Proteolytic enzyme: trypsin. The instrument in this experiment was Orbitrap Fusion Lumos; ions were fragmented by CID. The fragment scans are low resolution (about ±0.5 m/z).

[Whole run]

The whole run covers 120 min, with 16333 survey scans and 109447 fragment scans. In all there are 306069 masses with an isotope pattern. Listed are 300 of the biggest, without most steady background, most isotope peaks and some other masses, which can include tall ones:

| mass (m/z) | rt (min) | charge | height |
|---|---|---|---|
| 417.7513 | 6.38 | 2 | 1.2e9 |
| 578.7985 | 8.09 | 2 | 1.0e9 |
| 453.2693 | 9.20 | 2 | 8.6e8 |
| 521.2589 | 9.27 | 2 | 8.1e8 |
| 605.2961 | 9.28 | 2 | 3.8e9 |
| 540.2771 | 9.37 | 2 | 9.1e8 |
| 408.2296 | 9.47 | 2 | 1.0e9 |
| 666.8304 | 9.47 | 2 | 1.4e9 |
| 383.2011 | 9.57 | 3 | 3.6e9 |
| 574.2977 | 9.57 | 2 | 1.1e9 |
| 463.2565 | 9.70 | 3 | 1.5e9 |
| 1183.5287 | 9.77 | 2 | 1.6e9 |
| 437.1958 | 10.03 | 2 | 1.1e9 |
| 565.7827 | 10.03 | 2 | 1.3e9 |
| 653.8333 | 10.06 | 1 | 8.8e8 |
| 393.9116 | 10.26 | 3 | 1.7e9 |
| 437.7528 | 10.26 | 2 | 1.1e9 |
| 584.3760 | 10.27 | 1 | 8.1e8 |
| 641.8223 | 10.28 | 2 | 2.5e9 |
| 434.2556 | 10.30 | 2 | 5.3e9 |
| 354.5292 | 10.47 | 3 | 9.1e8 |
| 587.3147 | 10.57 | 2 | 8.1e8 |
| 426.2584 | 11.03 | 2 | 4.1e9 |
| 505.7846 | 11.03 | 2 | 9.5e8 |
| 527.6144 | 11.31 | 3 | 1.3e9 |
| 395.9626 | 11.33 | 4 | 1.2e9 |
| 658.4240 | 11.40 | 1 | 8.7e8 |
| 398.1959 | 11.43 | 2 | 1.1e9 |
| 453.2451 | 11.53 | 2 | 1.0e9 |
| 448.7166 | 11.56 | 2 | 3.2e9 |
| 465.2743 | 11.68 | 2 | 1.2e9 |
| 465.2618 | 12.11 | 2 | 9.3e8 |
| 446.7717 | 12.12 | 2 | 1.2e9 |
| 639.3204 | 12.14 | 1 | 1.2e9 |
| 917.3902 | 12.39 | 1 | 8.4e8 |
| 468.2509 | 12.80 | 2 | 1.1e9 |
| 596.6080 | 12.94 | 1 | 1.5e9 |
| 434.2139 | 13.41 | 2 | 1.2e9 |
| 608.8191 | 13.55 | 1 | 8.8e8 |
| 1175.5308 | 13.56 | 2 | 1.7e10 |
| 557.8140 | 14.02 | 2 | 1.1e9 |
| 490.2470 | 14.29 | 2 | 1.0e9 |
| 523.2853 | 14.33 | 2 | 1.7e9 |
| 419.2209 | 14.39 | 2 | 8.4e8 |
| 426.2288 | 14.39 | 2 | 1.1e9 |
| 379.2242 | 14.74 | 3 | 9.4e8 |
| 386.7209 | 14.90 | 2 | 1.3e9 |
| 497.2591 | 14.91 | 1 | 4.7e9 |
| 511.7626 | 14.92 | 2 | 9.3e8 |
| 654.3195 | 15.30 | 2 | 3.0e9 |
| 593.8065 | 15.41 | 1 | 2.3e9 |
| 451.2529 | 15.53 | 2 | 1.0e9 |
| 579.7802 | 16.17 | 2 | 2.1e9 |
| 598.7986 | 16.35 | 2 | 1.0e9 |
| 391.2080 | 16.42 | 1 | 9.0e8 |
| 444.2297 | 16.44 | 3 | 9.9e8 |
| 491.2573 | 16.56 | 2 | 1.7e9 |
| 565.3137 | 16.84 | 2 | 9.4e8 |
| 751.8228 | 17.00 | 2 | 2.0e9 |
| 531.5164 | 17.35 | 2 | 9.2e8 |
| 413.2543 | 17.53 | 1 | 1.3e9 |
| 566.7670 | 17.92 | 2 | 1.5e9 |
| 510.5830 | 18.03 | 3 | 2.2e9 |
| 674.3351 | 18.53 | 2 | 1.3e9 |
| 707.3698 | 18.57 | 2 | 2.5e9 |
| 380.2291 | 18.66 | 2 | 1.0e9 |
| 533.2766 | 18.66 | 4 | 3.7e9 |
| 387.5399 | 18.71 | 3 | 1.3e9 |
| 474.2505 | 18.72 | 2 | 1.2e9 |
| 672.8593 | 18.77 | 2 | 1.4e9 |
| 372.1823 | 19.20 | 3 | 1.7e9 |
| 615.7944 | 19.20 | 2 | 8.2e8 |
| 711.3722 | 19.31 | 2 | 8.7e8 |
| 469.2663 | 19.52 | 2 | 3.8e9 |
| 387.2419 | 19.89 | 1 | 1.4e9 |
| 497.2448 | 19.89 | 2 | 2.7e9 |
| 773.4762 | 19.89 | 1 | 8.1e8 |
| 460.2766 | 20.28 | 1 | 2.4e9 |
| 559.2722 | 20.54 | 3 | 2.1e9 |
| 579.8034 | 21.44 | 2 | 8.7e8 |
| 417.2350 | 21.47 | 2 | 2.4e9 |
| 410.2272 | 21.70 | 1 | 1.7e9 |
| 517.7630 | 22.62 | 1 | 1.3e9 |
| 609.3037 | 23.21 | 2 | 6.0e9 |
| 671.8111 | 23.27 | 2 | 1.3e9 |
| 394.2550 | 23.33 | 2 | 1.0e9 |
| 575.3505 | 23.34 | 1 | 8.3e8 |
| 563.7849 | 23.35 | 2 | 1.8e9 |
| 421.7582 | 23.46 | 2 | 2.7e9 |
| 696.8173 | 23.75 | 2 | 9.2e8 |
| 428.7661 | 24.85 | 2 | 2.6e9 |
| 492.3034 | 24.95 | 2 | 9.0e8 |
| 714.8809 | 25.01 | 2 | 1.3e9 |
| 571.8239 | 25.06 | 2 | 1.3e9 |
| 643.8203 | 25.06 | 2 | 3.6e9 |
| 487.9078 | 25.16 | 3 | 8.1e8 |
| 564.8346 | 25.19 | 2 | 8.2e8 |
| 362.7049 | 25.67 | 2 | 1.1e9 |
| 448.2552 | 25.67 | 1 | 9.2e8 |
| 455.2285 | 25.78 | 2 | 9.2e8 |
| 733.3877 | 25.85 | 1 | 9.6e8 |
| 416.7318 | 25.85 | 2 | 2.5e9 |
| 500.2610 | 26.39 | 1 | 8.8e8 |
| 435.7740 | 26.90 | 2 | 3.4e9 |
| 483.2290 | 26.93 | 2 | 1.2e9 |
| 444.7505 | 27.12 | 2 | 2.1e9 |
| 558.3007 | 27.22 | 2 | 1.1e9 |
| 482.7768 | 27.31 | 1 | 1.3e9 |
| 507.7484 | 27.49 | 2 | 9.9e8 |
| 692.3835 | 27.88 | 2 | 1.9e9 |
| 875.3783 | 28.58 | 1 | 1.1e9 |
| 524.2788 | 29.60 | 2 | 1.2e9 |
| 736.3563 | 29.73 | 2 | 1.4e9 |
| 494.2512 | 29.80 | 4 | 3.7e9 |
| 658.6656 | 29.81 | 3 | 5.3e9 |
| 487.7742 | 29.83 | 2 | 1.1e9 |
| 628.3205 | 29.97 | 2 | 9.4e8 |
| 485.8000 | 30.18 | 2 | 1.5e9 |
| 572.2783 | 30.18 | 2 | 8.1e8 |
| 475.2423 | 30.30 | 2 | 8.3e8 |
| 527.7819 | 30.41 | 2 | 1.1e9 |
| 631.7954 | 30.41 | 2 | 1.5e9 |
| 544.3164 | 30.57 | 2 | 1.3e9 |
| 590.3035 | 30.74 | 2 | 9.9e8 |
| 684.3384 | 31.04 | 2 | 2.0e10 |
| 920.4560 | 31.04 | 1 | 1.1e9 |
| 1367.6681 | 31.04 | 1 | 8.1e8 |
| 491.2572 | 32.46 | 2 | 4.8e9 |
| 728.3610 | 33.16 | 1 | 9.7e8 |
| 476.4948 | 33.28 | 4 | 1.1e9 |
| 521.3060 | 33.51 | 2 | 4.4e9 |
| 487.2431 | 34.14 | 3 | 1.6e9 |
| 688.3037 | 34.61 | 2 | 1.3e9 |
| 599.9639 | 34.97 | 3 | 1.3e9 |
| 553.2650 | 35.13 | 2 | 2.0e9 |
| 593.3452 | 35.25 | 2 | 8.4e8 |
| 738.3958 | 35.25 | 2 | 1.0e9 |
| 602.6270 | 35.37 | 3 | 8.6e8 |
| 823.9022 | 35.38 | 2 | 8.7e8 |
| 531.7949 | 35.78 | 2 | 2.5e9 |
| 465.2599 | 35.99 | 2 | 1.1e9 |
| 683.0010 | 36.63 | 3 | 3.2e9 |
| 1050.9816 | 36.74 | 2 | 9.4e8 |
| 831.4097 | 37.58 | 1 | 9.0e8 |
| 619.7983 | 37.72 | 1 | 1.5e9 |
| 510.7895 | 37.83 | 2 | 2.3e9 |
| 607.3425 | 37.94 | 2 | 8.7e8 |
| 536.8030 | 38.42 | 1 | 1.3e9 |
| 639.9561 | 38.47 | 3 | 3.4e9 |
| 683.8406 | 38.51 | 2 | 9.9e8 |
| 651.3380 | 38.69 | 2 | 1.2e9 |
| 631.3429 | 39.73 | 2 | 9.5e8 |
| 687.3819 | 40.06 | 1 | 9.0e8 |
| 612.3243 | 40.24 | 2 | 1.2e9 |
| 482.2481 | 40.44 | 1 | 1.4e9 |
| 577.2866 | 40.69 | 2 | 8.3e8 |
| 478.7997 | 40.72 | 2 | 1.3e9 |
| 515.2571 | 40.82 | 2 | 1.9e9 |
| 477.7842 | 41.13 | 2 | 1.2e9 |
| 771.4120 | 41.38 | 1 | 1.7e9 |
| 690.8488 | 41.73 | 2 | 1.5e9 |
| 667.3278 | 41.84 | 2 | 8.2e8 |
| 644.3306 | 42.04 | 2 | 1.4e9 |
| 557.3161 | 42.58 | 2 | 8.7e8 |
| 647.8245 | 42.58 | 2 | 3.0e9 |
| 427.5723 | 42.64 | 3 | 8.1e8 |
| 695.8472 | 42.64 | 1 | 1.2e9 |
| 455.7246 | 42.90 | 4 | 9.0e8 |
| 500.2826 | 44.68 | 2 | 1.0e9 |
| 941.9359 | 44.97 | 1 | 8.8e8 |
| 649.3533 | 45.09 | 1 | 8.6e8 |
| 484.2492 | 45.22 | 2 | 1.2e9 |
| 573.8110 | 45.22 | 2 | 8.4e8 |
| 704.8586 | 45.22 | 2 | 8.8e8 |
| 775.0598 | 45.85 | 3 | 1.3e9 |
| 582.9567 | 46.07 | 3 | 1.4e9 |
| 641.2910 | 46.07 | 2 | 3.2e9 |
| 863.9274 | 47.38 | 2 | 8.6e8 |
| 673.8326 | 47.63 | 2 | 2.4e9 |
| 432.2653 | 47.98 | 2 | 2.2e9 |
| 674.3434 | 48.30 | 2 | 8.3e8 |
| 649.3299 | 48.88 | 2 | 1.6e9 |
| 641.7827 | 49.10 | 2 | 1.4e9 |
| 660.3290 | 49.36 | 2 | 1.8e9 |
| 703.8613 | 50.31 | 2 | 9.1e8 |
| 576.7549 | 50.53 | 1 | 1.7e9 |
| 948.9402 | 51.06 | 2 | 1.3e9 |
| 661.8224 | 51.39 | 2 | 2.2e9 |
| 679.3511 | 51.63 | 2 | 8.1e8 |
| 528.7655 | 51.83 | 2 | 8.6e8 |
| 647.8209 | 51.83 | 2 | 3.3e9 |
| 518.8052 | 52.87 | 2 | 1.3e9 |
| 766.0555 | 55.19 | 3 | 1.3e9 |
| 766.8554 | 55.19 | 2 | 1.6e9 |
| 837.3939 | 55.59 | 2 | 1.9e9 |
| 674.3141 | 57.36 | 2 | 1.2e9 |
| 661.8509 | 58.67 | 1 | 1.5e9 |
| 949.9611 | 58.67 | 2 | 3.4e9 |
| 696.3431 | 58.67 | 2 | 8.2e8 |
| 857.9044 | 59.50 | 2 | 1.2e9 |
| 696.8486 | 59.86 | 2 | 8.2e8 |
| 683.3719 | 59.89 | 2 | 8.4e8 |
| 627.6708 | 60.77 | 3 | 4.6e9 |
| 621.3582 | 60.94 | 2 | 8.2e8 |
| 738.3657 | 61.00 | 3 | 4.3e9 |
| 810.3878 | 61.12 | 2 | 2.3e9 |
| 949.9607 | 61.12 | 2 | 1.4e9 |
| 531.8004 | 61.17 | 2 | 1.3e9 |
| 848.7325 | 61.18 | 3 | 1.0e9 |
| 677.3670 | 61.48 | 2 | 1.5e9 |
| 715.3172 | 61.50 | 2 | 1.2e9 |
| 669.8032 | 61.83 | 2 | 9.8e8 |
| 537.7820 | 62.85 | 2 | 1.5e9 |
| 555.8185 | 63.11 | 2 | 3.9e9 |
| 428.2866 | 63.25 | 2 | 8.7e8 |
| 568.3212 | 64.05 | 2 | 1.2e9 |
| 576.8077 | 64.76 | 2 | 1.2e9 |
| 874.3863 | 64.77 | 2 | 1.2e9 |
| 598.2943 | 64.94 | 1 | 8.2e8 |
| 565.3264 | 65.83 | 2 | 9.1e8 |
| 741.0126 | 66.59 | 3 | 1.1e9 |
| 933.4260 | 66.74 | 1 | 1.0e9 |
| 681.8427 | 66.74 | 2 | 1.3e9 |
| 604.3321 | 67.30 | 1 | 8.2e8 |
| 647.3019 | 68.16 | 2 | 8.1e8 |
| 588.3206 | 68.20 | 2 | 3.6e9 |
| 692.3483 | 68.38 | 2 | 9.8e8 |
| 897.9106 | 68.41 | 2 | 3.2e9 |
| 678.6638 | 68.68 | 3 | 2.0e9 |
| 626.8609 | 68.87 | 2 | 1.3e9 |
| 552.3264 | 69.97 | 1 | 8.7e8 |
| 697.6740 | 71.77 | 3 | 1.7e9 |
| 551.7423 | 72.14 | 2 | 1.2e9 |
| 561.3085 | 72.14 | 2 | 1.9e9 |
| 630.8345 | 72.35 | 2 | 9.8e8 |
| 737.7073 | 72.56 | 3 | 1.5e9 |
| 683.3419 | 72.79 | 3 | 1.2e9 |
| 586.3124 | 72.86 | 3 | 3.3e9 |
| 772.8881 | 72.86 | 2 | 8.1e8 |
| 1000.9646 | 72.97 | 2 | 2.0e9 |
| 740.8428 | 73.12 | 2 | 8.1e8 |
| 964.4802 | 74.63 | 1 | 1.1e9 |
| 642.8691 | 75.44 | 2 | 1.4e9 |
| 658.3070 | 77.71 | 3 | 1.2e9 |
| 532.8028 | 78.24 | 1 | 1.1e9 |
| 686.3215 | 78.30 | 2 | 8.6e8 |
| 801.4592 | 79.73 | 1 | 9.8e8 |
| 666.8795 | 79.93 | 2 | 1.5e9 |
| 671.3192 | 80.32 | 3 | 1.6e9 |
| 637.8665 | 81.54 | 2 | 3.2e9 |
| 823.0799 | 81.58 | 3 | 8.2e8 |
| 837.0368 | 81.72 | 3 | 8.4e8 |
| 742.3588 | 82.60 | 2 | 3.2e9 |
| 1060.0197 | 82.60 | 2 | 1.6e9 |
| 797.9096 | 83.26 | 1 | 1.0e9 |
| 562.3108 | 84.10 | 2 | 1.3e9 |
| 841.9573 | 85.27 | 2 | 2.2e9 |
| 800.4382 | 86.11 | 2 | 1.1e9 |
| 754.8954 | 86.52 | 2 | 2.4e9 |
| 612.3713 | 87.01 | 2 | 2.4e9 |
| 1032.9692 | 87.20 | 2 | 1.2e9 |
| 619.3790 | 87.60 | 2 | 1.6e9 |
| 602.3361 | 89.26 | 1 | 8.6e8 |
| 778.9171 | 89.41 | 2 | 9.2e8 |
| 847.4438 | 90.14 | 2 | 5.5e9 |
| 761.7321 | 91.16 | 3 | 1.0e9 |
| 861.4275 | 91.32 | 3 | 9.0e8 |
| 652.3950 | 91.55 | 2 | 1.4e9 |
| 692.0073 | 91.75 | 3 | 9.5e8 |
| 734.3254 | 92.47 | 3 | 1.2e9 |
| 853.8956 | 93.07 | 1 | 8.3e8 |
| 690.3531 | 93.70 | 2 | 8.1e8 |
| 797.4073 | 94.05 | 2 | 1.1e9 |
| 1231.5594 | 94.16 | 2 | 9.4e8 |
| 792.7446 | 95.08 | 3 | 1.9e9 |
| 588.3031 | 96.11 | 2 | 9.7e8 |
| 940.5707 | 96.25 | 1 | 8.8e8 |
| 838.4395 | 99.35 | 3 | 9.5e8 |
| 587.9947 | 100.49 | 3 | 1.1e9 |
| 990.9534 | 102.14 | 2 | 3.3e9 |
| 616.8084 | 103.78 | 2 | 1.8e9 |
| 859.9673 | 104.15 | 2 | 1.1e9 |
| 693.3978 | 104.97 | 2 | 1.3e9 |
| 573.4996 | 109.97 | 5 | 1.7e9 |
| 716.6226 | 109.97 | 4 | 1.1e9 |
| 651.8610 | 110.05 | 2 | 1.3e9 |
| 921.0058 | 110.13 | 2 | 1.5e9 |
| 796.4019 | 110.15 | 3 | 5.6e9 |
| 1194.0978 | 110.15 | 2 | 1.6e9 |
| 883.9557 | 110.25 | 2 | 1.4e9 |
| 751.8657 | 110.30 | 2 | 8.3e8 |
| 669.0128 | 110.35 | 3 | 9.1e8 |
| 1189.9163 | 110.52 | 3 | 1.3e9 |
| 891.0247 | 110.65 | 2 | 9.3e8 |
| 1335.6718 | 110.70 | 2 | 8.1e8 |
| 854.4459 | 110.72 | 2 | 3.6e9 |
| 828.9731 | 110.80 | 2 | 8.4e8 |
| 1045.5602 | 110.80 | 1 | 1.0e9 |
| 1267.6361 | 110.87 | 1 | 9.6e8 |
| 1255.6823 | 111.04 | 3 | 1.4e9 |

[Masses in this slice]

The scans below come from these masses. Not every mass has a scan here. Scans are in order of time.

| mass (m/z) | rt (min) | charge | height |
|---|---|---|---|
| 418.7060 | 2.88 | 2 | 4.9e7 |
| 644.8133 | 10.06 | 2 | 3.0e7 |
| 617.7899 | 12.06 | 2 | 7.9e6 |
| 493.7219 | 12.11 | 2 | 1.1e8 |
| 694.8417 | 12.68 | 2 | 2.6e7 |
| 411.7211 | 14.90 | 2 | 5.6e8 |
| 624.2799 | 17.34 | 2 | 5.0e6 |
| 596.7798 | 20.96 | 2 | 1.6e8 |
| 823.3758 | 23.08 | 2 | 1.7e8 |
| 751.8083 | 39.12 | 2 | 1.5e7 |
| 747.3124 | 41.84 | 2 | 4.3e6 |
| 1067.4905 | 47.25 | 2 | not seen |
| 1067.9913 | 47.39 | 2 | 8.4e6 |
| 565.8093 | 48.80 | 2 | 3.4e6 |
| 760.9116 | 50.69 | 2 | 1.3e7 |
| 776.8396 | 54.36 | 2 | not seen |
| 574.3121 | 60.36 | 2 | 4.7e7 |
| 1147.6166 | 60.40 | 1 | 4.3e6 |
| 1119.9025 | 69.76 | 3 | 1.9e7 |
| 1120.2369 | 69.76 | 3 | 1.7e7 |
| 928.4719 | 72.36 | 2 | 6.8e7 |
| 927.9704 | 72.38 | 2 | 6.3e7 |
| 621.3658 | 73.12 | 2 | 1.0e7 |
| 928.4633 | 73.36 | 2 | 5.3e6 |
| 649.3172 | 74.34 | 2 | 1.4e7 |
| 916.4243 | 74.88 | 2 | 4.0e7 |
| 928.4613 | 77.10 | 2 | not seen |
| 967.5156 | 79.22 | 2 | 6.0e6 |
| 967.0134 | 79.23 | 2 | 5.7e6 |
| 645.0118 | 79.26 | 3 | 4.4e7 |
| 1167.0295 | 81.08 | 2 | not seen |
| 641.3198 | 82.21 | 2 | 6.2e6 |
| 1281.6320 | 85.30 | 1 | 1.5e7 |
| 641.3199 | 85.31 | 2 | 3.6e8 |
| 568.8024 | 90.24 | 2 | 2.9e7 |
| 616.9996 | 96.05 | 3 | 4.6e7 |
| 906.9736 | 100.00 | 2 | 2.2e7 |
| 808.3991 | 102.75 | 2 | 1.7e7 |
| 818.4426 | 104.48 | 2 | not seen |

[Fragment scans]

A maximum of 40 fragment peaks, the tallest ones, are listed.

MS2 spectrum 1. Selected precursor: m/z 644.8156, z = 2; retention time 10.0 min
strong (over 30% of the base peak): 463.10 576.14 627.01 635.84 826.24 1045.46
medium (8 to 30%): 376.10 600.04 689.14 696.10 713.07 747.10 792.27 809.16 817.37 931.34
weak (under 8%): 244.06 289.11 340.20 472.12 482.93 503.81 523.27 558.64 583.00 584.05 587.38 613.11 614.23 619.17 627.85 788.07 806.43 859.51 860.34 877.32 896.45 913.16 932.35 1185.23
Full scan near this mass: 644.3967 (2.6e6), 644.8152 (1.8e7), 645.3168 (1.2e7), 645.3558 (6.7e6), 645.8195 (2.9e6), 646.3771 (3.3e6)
Peaks accounted for: 289.11 = y3+; 376.10 = y4+; 463.10 = y5+; 576.14 = y6+; 689.14 = y7+; 817.37 = y8+; 931.34 = y9+; 1045.46 = y10+; 523.27 = y10++; 244.06 = b2+; 472.12 = b4+; 600.04 = b5+; 713.07 = b6+; 826.24 = b7+; 583.00 = b5-NH3+; 696.10 = b6-NH3+; 809.16 = b7-NH3+; 896.45 = b8-NH3+; 635.84 = parent-H2O++; 932.35 = y9+ isotope
Putative IDs:
1) NENNQLISSGGR - 99%

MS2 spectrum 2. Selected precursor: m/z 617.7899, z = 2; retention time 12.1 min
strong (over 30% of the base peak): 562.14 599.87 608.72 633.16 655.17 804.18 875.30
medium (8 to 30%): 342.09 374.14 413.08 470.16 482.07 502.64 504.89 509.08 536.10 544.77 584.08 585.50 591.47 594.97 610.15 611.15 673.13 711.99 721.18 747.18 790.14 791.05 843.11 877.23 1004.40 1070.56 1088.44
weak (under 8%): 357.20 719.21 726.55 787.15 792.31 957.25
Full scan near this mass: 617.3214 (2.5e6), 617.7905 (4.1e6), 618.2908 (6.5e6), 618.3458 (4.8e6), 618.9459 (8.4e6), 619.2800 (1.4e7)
Peaks accounted for: 374.14 = y3+; 562.14 = y5+; 633.16 = y6+; 747.18 = y7+; 804.18 = y8+; 875.30 = y9+; 1004.40 = y10+; 502.64 = y10++; 673.13 = b7+; 357.20 = y3-NH3+; 787.15 = y8-NH3+; 342.09 = b3-H2O+; 413.08 = b4-H2O+; 470.16 = b5-H2O+; 584.08 = b6-H2O+; 655.17 = b7-H2O+; 843.11 = b9-H2O+; 957.25 = b10-H2O+; 1088.44 = b11+ or y11-NH3+; 608.72 = parent-H2O++
Putative IDs:
1) ETEAGNAGMNLK - 99%

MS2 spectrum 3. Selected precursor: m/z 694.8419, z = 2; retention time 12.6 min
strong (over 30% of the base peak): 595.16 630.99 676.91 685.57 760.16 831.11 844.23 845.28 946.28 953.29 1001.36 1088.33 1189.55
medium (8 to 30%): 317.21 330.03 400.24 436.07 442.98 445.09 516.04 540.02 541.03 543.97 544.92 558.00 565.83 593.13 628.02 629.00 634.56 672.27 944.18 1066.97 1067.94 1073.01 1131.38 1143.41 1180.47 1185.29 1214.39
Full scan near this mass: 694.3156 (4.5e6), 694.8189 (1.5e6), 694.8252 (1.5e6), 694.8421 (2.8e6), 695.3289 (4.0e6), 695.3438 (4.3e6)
Peaks accounted for: 317.21 = y3+; 516.04 = y5+; 630.99 = y6+; 760.16 = y7+; 831.11 = y8+; 1001.36 = y10+; 1088.33 = y11+; 544.92 = y11++; 1189.55 = y12+; 595.16 = y12++; 558.00 = b6+; 629.00 = b7+; 1143.41 = b12+; 1214.39 = b13+; 540.02 = b6-H2O+; 541.03 = b6-NH3+; 445.09 = y4+ or b5+; 944.18 = b10+ or y9+; 685.57 = parent-H2O++
Putative IDs:
1) AQTSGLAEDAQAAR - 99%

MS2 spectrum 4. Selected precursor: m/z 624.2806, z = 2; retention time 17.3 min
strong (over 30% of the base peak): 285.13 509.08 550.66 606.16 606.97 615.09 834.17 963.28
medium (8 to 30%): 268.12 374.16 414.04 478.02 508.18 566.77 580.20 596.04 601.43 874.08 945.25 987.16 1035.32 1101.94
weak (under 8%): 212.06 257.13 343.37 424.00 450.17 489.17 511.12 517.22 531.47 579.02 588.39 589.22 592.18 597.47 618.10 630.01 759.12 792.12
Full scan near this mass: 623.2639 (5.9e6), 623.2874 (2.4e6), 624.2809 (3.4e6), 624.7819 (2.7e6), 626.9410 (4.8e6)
Peaks accounted for: 374.16 = y3+; 489.17 = y4+; 618.10 = y5+; 834.17 = y7+; 963.28 = y8+; 550.66 = y9++; 285.13 = b2+; 414.04 = b3+; 630.01 = b5+; 759.12 = b6+; 874.08 = b7+; 987.16 = b8+; 945.25 = y8-H2O+; 257.13 = a2+; 615.09 = parent-H2O++
Putative IDs:
1) FHETDEDINK - 99%

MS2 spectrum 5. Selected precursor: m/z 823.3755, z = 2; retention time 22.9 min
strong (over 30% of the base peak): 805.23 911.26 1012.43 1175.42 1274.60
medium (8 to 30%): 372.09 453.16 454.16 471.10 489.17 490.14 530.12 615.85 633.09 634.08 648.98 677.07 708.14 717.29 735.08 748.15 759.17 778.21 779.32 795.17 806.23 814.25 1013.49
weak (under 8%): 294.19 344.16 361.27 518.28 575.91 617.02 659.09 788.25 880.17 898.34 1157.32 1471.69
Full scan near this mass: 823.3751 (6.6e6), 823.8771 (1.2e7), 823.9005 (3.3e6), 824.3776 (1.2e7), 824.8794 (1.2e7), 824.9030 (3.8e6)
Peaks accounted for: 361.27 = y3+; 633.09 = y6+; 748.15 = y7+; 911.26 = y8+; 1012.43 = y9+; 1175.42 = y10+; 1274.60 = y11+; 372.09 = b4+; 471.10 = b5+; 735.08 = b7+; 898.34 = b8+; 1471.69 = b14+; 1157.32 = y10-H2O+; 453.16 = b5-H2O+; 454.16 = b5-NH3+; 717.29 = b7-H2O+; 880.17 = b8-H2O+; 814.25 = parent-H2O++
Putative IDs:
1) SANVVYTYDGNTGER - 99%

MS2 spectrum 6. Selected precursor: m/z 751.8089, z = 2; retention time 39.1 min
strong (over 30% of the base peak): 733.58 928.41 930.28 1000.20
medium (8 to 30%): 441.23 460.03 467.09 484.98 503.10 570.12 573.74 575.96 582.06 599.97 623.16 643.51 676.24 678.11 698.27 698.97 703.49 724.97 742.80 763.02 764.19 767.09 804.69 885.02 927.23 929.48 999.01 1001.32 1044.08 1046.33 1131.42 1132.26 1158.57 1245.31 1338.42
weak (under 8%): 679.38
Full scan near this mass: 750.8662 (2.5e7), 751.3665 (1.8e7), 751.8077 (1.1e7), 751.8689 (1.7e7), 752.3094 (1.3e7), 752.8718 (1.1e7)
Peaks accounted for: 441.23 = y3+; 570.12 = y4+; 698.97 = y5+; 885.02 = y6+; 1000.20 = y7+; 1245.31 = y10+; 623.16 = y10++; 503.10 = b5+; 484.98 = b5-H2O+; 599.97 = b6-H2O+; 1044.08 = b9-H2O+; 1338.42 = b11-H2O+; 742.80 = parent-H2O++; 1001.32 = y7+ isotope
Putative IDs:
1) EQSGTDWEEMYK - 99%

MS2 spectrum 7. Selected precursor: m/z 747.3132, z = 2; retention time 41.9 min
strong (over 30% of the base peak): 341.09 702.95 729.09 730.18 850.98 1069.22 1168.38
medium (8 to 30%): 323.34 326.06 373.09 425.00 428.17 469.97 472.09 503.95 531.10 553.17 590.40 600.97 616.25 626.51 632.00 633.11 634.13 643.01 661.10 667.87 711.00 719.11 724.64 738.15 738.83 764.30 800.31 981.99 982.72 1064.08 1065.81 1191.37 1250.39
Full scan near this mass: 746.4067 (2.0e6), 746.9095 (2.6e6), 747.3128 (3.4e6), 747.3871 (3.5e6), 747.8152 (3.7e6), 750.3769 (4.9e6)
Peaks accounted for: 633.11 = y6+; 764.30 = y7+; 850.98 = y8+; 1069.22 = y10+; 1168.38 = y11+; 326.06 = b2+; 425.00 = b3+; 643.01 = b5+; 1191.37 = b10+; 738.15 = parent-H2O++; 634.13 = y6+ isotope
Putative IDs:
1) PC(nem)VSMSMNTDGAR - 99%

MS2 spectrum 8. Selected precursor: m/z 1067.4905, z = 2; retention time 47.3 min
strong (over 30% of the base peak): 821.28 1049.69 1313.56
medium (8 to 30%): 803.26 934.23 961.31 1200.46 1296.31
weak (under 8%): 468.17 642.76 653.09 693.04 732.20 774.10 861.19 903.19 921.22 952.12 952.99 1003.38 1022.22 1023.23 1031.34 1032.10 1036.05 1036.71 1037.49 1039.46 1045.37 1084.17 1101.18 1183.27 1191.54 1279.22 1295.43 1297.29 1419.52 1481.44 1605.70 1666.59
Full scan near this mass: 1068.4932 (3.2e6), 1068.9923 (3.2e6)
Peaks accounted for: 468.17 = y4+; 653.09 = y6+; 821.28 = y8+; 934.23 = y9+; 1191.54 = y11+; 1419.52 = y12+; 1605.70 = y14+; 961.31 = y17++; 1200.46 = b10+; 1313.56 = b11+; 1481.44 = b13+; 1666.59 = b15+; 1045.37 = y10-H2O+; 1183.27 = b10-NH3+; 1295.43 = b11-H2O+; 1296.31 = b11-NH3+; 803.26 = y8-H2O+ or y14++; 1297.29 = b11-NH3+ isotope
Putative IDs:
1) VISNDGEC(nem)QEIPAGQASYK - 99%

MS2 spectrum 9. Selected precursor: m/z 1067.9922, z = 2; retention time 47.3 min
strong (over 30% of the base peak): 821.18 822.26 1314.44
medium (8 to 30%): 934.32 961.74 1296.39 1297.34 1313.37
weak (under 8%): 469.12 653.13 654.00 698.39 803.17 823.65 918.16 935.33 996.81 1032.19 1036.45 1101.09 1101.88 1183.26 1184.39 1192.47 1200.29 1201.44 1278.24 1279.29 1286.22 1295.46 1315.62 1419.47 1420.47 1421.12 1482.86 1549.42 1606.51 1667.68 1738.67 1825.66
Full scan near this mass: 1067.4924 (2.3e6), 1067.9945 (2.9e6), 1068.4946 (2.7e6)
Relative to scan 8, the neutral mass is about 1.00 Da heavier. Shared peaks include scan 8's y6+, y8+, y9+ and y17++.
Peaks accounted for: 653.13 = y6+; 821.18 = y8+; 934.32 = y9+; 1192.47 = y11+; 1420.47 = y12+; 1549.42 = y13+; 1606.51 = y14+; 918.16 = y16++; 961.74 = y17++; 1201.44 = b10+; 1314.44 = b11+; 1667.68 = b15+; 1738.67 = b16+; 1825.66 = b17+; 803.17 = y8-H2O+; 1183.26 = b10-H2O+; 1296.39 = b11-H2O+; 654.00 = y6+ isotope; 1315.62 = b11+ isotope
Putative IDs:
1) VISNDGEC(nem)Q(deam)EIPAGQASYK - 85%

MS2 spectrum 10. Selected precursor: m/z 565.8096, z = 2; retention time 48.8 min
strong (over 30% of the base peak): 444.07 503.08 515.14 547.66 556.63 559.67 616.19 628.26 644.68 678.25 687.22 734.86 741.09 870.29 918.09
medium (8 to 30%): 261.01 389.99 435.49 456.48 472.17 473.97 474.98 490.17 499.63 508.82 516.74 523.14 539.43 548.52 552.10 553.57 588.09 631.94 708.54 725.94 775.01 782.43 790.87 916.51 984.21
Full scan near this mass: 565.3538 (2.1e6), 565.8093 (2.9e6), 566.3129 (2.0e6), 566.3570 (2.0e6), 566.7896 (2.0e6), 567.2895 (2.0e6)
Peaks accounted for: 444.07 = y4+; 515.14 = y5+; 628.26 = y6+; 870.29 = y8+; 261.01 = b2+; 389.99 = b3+; 503.08 = b4+; 616.19 = b5+; 687.22 = b6+; 556.63 = parent-H2O++
Putative IDs:
1) MEEIIAPISK - 90%

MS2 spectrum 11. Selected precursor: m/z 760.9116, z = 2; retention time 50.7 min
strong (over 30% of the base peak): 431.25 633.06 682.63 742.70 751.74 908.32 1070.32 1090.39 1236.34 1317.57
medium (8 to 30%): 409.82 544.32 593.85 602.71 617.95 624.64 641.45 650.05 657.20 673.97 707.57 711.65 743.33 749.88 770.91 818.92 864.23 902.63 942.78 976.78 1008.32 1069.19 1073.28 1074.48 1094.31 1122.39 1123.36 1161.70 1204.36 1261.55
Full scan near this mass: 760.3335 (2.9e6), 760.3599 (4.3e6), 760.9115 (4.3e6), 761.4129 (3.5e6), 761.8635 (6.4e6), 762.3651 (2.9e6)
Peaks accounted for: 431.25 = y4+; 544.32 = y5+; 657.20 = y6+; 908.32 = y8+; 1094.31 = y10+; 633.06 = y12++; 682.63 = y13++; 864.23 = b9+; 1090.39 = b11+; 1204.36 = b12+; 602.71 = b12++; 1317.57 = b13+; 1073.28 = b11-NH3+; 751.74 = parent-H2O++
Putative IDs:
1) GVVGNGEHNLINIGK - 99%

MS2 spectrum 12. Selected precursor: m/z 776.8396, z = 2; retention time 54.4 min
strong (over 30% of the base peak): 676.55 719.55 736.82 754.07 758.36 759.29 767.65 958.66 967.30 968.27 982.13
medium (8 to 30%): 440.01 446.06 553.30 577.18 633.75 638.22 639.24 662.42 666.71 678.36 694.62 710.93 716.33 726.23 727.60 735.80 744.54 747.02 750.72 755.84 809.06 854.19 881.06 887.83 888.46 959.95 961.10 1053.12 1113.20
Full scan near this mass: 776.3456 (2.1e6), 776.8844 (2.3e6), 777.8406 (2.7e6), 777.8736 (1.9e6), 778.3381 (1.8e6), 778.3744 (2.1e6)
Peaks accounted for: 446.06 = y4+; 577.18 = y5+; 854.19 = y7+; 982.13 = y8+; 1113.20 = y9+; 719.55 = y11++; 440.01 = b3+; 767.65 = parent-H2O++
Putative IDs:
1) NPC(nem)MQNYMISAR - 65%

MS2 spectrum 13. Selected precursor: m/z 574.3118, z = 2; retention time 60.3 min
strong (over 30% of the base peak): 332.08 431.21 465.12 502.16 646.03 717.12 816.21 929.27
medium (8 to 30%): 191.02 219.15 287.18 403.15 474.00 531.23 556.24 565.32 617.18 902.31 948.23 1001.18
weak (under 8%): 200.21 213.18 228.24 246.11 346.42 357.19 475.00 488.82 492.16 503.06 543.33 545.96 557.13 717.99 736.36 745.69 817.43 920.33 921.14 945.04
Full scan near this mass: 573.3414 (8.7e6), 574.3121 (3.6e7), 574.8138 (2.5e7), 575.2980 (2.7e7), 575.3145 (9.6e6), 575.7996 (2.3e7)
Peaks accounted for: 246.11 = y2+; 531.23 = y5+; 646.03 = y6+; 717.12 = y7+; 816.21 = y8+; 929.27 = y9+; 465.12 = y9++; 219.15 = b2+; 332.08 = b3+; 431.21 = b4+; 502.16 = b5+; 617.18 = b6+; 902.31 = b9+; 1001.18 = b10+; 191.02 = a2+; 403.15 = a4+; 565.32 = parent-H2O++; 503.06 = b5+ isotope; 717.99 = y7+ isotope
Putative IDs:
1) AFIVADPGMVK - 98%

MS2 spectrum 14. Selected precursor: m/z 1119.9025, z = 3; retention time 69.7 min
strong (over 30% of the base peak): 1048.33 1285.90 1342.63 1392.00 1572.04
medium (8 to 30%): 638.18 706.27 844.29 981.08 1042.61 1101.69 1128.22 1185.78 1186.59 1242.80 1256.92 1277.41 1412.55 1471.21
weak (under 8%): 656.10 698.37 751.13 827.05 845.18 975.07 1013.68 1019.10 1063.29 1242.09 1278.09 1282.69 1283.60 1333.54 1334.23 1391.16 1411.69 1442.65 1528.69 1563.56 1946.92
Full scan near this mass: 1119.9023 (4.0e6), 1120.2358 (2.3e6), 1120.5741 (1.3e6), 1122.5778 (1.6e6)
Peaks accounted for: 844.29 = y8+; 1411.69 = y13+; 706.27 = y13++; 1128.22 = y21++; 1185.78 = y22++; 1242.09 = y23++; 1285.90 = y24++; 1342.63 = y25++; 1392.00 = y26++; 1442.65 = y27++; 1471.21 = y28++; 981.08 = y28+++; 1528.69 = y29++; 1572.04 = y30++; 1048.33 = y30+++; 1256.92 = b24++; 845.18 = y8+ isotope
Putative IDs:
1) TLSDGTVISLDQTTGEVIDRKPADNVANNNAK via the M+1 peak - 90%

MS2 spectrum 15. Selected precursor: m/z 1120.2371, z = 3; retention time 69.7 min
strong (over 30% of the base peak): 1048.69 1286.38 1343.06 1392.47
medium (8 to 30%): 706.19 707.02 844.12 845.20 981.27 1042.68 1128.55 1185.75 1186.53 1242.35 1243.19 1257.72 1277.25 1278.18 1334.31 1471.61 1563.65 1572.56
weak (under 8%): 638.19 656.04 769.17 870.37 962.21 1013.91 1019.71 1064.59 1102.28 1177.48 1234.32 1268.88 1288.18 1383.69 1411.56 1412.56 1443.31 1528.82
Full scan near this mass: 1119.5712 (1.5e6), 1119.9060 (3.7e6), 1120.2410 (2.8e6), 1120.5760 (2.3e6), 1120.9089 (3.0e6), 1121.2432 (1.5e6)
Peaks accounted for: 1128.55 = y11+; 1412.56 = y13+; 707.02 = y13++; 870.37 = y16++; 1064.59 = y20++; 1186.53 = y22++; 1286.38 = y24++; 1343.06 = y25++; 1392.47 = y26++; 962.21 = y27+++; 981.27 = y28+++; 1528.82 = y29++; 1019.71 = y29+++; 1572.56 = y30++; 1048.69 = y30+++; 1277.25 = y24-H2O++; 1042.68 = b20-H2O++ or y30-H2O+++; 1471.61 = y28++ or b15-H2O+
Putative IDs:
1) TLSDGTVISLDQTTGEVIDRKPADNVANN(deam)NAK via the M+1 peak - 20%
2) TLSDGTVISLDQTTGEVIDRKPADNVAN(deam)NNAK via the M+1 peak - 20%
3) TLSDGTVISLDQTTGEVIDRKPADN(deam)VANNNAK via the M+1 peak - 20%
4) TLSDGTVISLDQTTGEVIDRKPADNVANNN(deam)AK via the M+1 peak - 20%

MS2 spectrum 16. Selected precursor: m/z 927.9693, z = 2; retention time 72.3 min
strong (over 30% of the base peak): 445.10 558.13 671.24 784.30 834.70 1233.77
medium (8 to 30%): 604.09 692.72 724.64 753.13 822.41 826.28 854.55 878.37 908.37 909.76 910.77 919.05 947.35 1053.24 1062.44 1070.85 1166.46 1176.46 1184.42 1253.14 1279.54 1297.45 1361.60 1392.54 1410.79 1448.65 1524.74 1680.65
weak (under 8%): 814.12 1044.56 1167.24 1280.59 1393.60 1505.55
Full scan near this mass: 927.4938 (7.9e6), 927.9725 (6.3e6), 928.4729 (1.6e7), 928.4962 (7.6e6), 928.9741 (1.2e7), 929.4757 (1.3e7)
Peaks accounted for: 445.10 = y4+; 558.13 = y5+; 671.24 = y6+; 784.30 = y7+; 947.35 = y8+; 1062.44 = y9+; 1176.46 = y10+; 1361.60 = y12+; 1448.65 = y13+; 724.64 = y13++; 1505.55 = y14+; 753.13 = y14++; 834.70 = y15++; 878.37 = y16++; 908.37 = b9+; 1184.42 = b11+; 1297.45 = b12+; 1524.74 = b14+; 1680.65 = b16+; 1044.56 = y9-H2O+; 604.09 = b6-H2O+; 1053.24 = b10-H2O+; 1166.46 = b11-H2O+; 1279.54 = b12-H2O+; 1392.54 = b13-H2O+; 919.05 = parent-H2O++; 1280.59 = b12-H2O+ isotope
Putative IDs:
1) VSYGSQGNDYLLLNGVR - 99%

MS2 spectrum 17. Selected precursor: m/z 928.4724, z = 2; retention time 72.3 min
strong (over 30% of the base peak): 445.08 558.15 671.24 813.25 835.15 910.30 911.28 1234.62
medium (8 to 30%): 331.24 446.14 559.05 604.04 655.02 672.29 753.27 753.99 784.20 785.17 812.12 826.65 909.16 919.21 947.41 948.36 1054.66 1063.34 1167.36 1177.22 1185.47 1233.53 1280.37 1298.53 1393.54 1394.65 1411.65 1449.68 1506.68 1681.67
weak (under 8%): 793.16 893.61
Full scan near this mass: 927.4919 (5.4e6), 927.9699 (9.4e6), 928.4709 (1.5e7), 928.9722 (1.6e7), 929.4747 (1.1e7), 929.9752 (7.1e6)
Relative to scan 16, the neutral mass is about 1.01 Da heavier. Recurring here: scan 16's y4+, y5+, y6+, y7+, y8+ and y15++.
Peaks accounted for: 331.24 = y3+; 445.08 = y4+; 558.15 = y5+; 671.24 = y6+; 784.20 = y7+; 947.41 = y8+; 1234.62 = y11+; 1449.68 = y13+; 1506.68 = y14+; 753.99 = y14++; 835.15 = y15++; 909.16 = b9+; 1185.47 = b11+; 1298.53 = b12+; 1411.65 = b13+; 1681.67 = b16+; 604.04 = b6-H2O+; 1167.36 = b11-H2O+; 1280.37 = b12-H2O+; 1393.54 = b13-H2O+; 919.21 = parent-H2O++; 446.14 = y4+ isotope; 559.05 = y5+ isotope; 672.29 = y6+ isotope; 1394.65 = b13-H2O+ isotope
Putative IDs:
1) VSYGSQGN(deam)DYLLLNGVR - 90%

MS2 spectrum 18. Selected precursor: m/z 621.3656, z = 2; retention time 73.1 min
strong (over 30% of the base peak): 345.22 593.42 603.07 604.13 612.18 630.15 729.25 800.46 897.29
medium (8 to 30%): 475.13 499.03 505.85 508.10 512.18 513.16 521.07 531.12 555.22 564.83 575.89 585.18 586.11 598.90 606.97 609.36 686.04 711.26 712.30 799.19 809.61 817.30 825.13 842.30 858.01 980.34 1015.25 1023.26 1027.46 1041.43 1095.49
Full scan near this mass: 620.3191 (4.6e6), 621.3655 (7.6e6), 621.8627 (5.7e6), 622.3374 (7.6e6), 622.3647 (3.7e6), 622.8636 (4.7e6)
Peaks accounted for: 345.22 = y3+; 531.12 = y4+; 630.15 = y5+; 729.25 = y6+; 842.30 = y7+; 1041.43 = y9+; 521.07 = y9++; 564.83 = y10++; 513.16 = b5+; 711.26 = b7+; 897.29 = b8+; 1095.49 = b10+; 980.34 = b9-H2O+
Putative IDs:
1) ISAQLVVWTPK - 99%

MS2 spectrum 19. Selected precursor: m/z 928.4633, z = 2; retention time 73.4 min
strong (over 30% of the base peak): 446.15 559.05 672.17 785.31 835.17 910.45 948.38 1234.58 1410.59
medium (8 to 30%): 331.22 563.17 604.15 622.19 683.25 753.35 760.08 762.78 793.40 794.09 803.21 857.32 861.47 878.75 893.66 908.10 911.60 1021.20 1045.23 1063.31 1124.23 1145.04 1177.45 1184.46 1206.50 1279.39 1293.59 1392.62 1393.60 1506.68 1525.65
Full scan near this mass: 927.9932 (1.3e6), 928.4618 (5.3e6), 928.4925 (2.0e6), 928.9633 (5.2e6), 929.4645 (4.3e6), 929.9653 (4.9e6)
Same precursor as scan 17. A modification may sit on another residue here, which would move the fragments between the two sites. The peaks in common include scan 17's y3+, y11+, y14+ and y15++.
Peaks accounted for: 331.22 = y3+; 446.15 = y4+; 559.05 = y5+; 672.17 = y6+; 785.31 = y7+; 948.38 = y8+; 1063.31 = y9+; 1177.45 = y10+; 1234.58 = y11+; 1506.68 = y14+; 835.17 = y15++; 878.75 = y16++; 622.19 = b6+; 793.40 = b8+; 908.10 = b9+; 1184.46 = b11+; 1410.59 = b13+; 1525.65 = b14+; 604.15 = b6-H2O+; 1279.39 = b12-H2O+; 1392.62 = b13-H2O+
Putative IDs:
1) VSYGSQGNDYLLLN(deam)GVR - 98%

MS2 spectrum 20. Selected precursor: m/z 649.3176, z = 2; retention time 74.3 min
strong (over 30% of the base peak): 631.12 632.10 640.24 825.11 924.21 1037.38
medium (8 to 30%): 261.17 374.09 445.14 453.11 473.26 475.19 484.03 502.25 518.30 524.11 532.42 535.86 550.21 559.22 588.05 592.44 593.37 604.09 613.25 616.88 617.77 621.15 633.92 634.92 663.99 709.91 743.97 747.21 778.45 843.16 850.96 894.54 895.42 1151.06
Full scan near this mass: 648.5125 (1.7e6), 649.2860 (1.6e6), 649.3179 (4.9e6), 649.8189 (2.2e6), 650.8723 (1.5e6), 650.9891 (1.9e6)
Peaks accounted for: 453.11 = y3+; 524.11 = y4+; 825.11 = y7+; 924.21 = y8+; 1037.38 = y9+; 261.17 = b2+; 374.09 = b3+; 473.26 = b4+; 588.05 = b5+; 445.14 = a4+; 640.24 = parent-H2O++
Putative IDs:
1) IM(ox)LVDDAAFMR - 99%

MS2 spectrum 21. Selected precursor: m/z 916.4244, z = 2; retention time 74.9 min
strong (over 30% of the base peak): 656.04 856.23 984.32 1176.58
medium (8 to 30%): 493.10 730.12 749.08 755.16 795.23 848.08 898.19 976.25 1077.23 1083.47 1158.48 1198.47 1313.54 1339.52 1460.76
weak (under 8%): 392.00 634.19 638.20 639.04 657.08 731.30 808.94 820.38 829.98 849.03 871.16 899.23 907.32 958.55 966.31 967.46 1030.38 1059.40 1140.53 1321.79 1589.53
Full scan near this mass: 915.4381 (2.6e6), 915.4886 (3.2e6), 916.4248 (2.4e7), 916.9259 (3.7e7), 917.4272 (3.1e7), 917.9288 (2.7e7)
Peaks accounted for: 392.00 = y3+; 493.10 = y4+; 656.04 = y5+; 755.16 = y6+; 856.23 = y7+; 984.32 = y8+; 1083.47 = y9+; 1198.47 = y10+; 1313.54 = y11+; 1460.76 = y12+; 1589.53 = y13+; 795.23 = y13++; 634.19 = b5+; 749.08 = b6+; 848.08 = b7+; 976.25 = b8+; 1077.23 = b9+; 1176.58 = b10+; 1339.52 = b11+; 638.20 = y5-H2O+; 966.31 = y8-H2O+; 967.46 = y8-NH3+; 1059.40 = b9-H2O+; 1158.48 = b10-H2O+; 907.32 = parent-H2O++; 657.08 = y5+ isotope; 849.03 = b7+ isotope
Putative IDs:
1) LEEFDDVQTVYTNMK - 99%

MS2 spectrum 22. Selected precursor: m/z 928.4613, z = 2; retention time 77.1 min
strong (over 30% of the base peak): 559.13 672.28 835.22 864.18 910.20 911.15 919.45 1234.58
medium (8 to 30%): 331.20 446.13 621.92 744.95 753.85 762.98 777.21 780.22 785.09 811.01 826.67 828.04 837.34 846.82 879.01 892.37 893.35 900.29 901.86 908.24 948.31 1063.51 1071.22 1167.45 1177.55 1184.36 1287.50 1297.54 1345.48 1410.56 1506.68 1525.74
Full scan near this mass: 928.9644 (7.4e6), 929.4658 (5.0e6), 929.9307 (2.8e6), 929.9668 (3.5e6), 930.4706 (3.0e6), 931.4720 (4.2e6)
The same precursor as scan 19, but 4 min later. Recurring here: scan 19's y6+, y8+, y9+, y10+, y11+, y14+, y15++ and y16++.
Peaks accounted for: 331.20 = y3+; 446.13 = y4+; 559.13 = y5+; 672.28 = y6+; 948.31 = y8+; 1063.51 = y9+; 1177.55 = y10+; 1234.58 = y11+; 1506.68 = y14+; 753.85 = y14++; 835.22 = y15++; 879.01 = y16++; 908.24 = b9+; 1071.22 = b10+; 1184.36 = b11+; 1297.54 = b12+; 1410.56 = b13+; 1525.74 = b14+; 1345.48 = y12-NH3+; 744.95 = y14-H2O++; 1167.45 = b11-NH3+; 919.45 = parent-H2O++
Putative IDs:
1) VSYGSQGNDYLLLN(deam)GVR - 98%

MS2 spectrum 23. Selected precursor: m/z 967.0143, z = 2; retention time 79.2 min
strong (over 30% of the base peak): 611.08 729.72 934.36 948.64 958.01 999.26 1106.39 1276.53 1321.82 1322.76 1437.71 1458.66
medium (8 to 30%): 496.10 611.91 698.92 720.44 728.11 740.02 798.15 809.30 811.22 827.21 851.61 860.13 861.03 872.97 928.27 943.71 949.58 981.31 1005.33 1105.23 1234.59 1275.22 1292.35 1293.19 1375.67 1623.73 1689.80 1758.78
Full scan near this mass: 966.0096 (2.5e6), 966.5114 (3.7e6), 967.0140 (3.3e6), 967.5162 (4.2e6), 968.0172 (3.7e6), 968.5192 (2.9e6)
Peaks accounted for: 496.10 = y3+; 611.08 = y4+; 934.36 = y7+; 1005.33 = y8+; 1106.39 = y9+; 1234.59 = y10+; 1321.82 = y11+; 1458.66 = y12+; 729.72 = y12++; 811.22 = y13++; 698.92 = b6+; 827.21 = b7+; 928.27 = b8+; 999.26 = b9+; 1437.71 = b13+; 1623.73 = b14+; 809.30 = b7-H2O+; 981.31 = b9-H2O+; 1758.78 = a15+; 958.01 = parent-H2O++; 611.91 = y4+ isotope; 1322.76 = y11+ isotope
Putative IDs:
1) LVVYHSQTAPLIDWYK - 99%

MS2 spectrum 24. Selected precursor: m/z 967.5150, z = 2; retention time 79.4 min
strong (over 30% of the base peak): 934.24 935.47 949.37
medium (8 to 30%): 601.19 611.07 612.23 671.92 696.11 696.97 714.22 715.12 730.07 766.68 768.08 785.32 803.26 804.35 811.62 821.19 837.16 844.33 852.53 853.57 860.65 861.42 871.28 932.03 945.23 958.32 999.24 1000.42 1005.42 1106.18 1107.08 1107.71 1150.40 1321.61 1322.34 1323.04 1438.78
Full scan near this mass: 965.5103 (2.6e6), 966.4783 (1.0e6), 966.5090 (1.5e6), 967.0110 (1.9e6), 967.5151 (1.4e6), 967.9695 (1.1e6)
Peaks accounted for: 611.07 = y4+; 837.16 = y6+; 934.24 = y7+; 1005.42 = y8+; 1106.18 = y9+; 1321.61 = y11+; 612.23 = b5+; 999.24 = b9+; 1107.08 = y9+ isotope
Putative IDs:
1) LVVYHSQTAPLIDWYK via the M+1 peak - 99%

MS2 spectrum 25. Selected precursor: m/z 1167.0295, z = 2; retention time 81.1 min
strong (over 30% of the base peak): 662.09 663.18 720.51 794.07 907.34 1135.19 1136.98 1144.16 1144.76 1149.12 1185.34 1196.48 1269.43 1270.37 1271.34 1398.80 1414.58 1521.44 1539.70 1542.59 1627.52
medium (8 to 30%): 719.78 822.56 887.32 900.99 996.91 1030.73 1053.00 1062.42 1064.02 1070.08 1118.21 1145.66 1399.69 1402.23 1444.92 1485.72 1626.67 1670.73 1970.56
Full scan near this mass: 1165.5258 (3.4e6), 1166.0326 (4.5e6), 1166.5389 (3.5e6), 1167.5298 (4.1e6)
Peaks accounted for: 794.07 = y7+; 907.34 = y8+; 1185.34 = y10+; 1414.58 = y12+; 1485.72 = y13+; 1542.59 = y14+; 1670.73 = y15+; 663.18 = b7+; 1539.70 = b15+; 900.99 = b10-H2O+; 1521.44 = b15-H2O+
Putative IDs:
1) MAGGNMTQGATQDYLGDFQSIK - 90%

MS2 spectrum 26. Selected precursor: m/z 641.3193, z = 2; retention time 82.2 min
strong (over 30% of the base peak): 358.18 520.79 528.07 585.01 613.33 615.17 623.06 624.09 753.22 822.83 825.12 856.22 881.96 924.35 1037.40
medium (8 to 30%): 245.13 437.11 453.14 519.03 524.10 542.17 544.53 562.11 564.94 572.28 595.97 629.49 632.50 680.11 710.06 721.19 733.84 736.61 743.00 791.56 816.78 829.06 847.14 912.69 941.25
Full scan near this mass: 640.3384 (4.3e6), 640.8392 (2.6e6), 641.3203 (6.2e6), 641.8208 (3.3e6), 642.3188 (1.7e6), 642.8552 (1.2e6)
Compared with scan 20, the neutral mass is about 16.00 Da lighter. Recurring here: that scan's y3+, y4+, y7+, y8+ and y9+. Shifted by that mass: that scan's b2+ to 245.13, b3+ to 358.18, b5+ to 572.28.
Peaks accounted for: 453.14 = y3+; 524.10 = y4+; 825.12 = y7+; 924.35 = y8+; 1037.40 = y9+; 585.01 = y10++; 245.13 = b2+; 358.18 = b3+; 572.28 = b5+; 632.50 = parent-H2O++
Putative IDs:
1) IMLVDDAAFMR - 99%

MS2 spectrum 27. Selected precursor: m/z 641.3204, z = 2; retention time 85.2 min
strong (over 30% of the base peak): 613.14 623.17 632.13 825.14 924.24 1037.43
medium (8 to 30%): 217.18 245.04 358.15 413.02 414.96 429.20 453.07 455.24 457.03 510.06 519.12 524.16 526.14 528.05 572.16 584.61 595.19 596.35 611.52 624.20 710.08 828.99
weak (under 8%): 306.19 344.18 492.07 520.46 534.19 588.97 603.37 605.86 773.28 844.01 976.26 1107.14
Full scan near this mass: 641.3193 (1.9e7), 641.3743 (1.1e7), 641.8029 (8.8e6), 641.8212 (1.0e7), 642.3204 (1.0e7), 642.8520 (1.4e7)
The same precursor as scan 26, but 3 min later. The peaks in common include that scan's b3+, b5+, y3+, y4+, y7+, y8+, y9+ and y10++.
Peaks accounted for: 306.19 = y2+; 453.07 = y3+; 524.16 = y4+; 595.19 = y5+; 710.08 = y6+; 825.14 = y7+; 413.02 = y7++; 924.24 = y8+; 1037.43 = y9+; 519.12 = y9++; 584.61 = y10++; 245.04 = b2+; 358.15 = b3+; 457.03 = b4+; 572.16 = b5+; 976.26 = b9+; 1107.14 = b10+; 510.06 = y9-H2O++; 217.18 = a2+; 429.20 = a4+; 632.13 = parent-H2O++
Putative IDs:
1) IMLVDDAAFMR - 99%

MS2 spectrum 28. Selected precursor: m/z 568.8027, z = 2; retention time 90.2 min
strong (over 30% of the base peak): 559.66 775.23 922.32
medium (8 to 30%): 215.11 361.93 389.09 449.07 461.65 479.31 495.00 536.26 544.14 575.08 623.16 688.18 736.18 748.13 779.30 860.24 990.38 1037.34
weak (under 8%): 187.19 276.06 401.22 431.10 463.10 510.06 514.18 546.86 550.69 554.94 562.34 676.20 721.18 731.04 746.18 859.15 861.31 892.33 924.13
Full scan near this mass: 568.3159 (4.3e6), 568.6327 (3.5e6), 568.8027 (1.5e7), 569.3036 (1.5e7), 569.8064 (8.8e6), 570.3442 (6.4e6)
Peaks accounted for: 276.06 = y2+; 389.09 = y3+; 575.08 = y4+; 688.18 = y5+; 775.23 = y6+; 922.32 = y7+; 461.65 = y7++; 1037.34 = y8+; 215.11 = b2+; 361.93 = b3+; 449.07 = b4+; 562.34 = b5+; 748.13 = b6+; 990.38 = b8+; 510.06 = y8-H2O++; 431.10 = b4-H2O+; 544.14 = b5-H2O+; 559.66 = parent-H2O++
Putative IDs:
1) VDFSLWIEK - 99%

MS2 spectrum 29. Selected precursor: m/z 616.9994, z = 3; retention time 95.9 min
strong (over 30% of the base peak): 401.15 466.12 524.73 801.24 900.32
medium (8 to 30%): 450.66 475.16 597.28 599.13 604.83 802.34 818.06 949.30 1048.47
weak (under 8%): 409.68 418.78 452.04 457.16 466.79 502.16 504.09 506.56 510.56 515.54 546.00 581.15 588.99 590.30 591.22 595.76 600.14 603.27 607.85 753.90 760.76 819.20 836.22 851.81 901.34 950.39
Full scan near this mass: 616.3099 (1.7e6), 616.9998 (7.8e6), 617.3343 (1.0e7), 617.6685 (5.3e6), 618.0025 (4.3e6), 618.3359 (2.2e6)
Peaks accounted for: 591.22 = y4+; 801.24 = y6+; 401.15 = y6++; 900.32 = y7+; 450.66 = y7++; 818.06 = y14++; 836.22 = b8+; 418.78 = b8++; 949.30 = b9+; 475.16 = b9++; 1048.47 = b10+; 524.73 = b10++; 851.81 = b15++; 466.12 = b9-H2O++; 802.34 = y6+ isotope; 901.34 = y7+ isotope; 950.39 = b9+ isotope
Putative IDs:
1) RGFSISTSIVPIEWEK - 90%

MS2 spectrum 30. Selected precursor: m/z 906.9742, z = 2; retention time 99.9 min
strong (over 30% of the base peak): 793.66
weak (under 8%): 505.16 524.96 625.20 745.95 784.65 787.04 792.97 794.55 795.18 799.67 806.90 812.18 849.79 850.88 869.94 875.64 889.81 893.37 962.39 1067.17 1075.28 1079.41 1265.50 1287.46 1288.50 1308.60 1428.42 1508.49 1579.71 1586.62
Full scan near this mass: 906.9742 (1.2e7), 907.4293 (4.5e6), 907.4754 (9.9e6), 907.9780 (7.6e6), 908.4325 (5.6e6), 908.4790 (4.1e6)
Peaks accounted for: 505.16 = y5+; 962.39 = y9+; 1586.62 = y14+; 793.66 = y14++; 1579.71 = b14+; 784.65 = y14-H2O++
Putative IDs:
1) LIPAC(nem)DISEQISLASK - 99%

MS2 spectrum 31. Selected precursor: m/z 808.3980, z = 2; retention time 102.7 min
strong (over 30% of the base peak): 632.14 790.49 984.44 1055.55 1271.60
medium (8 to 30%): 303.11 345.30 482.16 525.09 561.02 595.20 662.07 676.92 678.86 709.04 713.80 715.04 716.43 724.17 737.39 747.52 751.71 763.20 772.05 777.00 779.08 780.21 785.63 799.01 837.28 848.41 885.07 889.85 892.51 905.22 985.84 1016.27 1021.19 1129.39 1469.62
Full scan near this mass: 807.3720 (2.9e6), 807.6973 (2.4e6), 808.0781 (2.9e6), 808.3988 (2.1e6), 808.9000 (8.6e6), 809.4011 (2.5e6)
Peaks accounted for: 345.30 = y3+; 482.16 = y4+; 595.20 = y5+; 724.17 = y6+; 837.28 = y7+; 984.44 = y8+; 1055.55 = y9+; 561.02 = b4+; 632.14 = b5+; 779.08 = b6+; 892.51 = b7+; 1021.19 = b8+; 1271.60 = b10+; 1469.62 = b12+; 780.21 = b6+ isotope
Putative IDs:
1) C(nem)FGQAFLELHPTK - 99%

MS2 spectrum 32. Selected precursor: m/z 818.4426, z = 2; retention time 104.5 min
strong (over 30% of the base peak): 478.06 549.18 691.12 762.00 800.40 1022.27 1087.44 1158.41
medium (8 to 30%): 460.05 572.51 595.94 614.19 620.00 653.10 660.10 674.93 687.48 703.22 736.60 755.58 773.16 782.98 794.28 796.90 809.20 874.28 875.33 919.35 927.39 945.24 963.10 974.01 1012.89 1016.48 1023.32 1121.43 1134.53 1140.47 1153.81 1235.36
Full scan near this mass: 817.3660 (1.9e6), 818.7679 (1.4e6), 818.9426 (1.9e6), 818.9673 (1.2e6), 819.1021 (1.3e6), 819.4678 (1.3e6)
Peaks accounted for: 478.06 = y4+; 549.18 = y5+; 620.00 = y6+; 691.12 = y7+; 762.00 = y8+; 875.33 = y9+; 1022.27 = y10+; 1121.43 = y11+; 1235.36 = y13+; 674.93 = y14++; 614.19 = b7+; 874.28 = b9+; 945.24 = b10+; 1016.48 = b11+; 1087.44 = b12+; 1158.41 = b13+; 460.05 = y4-H2O+; 927.39 = b10-H2O+; 1140.47 = b13-H2O+; 809.20 = parent-H2O++; 1023.32 = y10+ isotope
Putative IDs:
1) TDALGGVFIAAAAPSFK - 99%

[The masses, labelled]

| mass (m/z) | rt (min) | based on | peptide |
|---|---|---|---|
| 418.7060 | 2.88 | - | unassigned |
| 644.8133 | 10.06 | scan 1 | NENNQLISSGGR |
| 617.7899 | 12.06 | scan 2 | ETEAGNAGMNLK |
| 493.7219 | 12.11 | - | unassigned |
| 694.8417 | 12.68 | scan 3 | AQTSGLAEDAQAAR |
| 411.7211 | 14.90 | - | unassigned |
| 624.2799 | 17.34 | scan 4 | FHETDEDINK |
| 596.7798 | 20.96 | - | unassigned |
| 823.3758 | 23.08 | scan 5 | SANVVYTYDGNTGER |
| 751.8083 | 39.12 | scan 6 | EQSGTDWEEMYK |
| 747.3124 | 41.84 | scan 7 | PC(nem)VSMSMNTDGAR |
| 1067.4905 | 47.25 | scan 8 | VISNDGEC(nem)QEIPAGQASYK |
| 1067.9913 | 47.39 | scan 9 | VISNDGEC(nem)Q(deam)EIPAGQASYK |
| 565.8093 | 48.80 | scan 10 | MEEIIAPISK |
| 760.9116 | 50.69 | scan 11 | GVVGNGEHNLINIGK |
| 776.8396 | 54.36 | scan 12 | NPC(nem)MQNYMISAR (uncertain) |
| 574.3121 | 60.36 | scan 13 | AFIVADPGMVK |
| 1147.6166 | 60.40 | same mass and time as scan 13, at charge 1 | AFIVADPGMVK |
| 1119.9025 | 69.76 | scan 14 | TLSDGTVISLDQTTGEVIDRKPADNVANNNAK via the M+1 peak |
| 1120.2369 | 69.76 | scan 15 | TLSDGTVISLDQTTGEVIDRKPADNVANN(deam)NAK via the M+1 peak (uncertain) |
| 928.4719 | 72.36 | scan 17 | VSYGSQGN(deam)DYLLLNGVR |
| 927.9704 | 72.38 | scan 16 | VSYGSQGNDYLLLNGVR |
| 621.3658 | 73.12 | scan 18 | ISAQLVVWTPK |
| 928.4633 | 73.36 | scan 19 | VSYGSQGNDYLLLN(deam)GVR |
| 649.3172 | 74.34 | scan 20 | IM(ox)LVDDAAFMR |
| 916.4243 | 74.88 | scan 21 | LEEFDDVQTVYTNMK |
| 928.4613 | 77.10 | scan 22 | VSYGSQGNDYLLLN(deam)GVR |
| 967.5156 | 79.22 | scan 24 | LVVYHSQTAPLIDWYK via the M+1 peak |
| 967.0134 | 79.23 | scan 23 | LVVYHSQTAPLIDWYK |
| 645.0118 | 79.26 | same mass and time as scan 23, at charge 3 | LVVYHSQTAPLIDWYK |
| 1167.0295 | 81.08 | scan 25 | MAGGNMTQGATQDYLGDFQSIK |
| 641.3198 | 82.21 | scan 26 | IMLVDDAAFMR |
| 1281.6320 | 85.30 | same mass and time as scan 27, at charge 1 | IMLVDDAAFMR |
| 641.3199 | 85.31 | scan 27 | IMLVDDAAFMR |
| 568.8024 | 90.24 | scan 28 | VDFSLWIEK |
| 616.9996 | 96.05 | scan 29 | RGFSISTSIVPIEWEK |
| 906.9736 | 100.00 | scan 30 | LIPAC(nem)DISEQISLASK |
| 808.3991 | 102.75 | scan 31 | C(nem)FGQAFLELHPTK |
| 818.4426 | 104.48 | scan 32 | TDALGGVFIAAAAPSFK |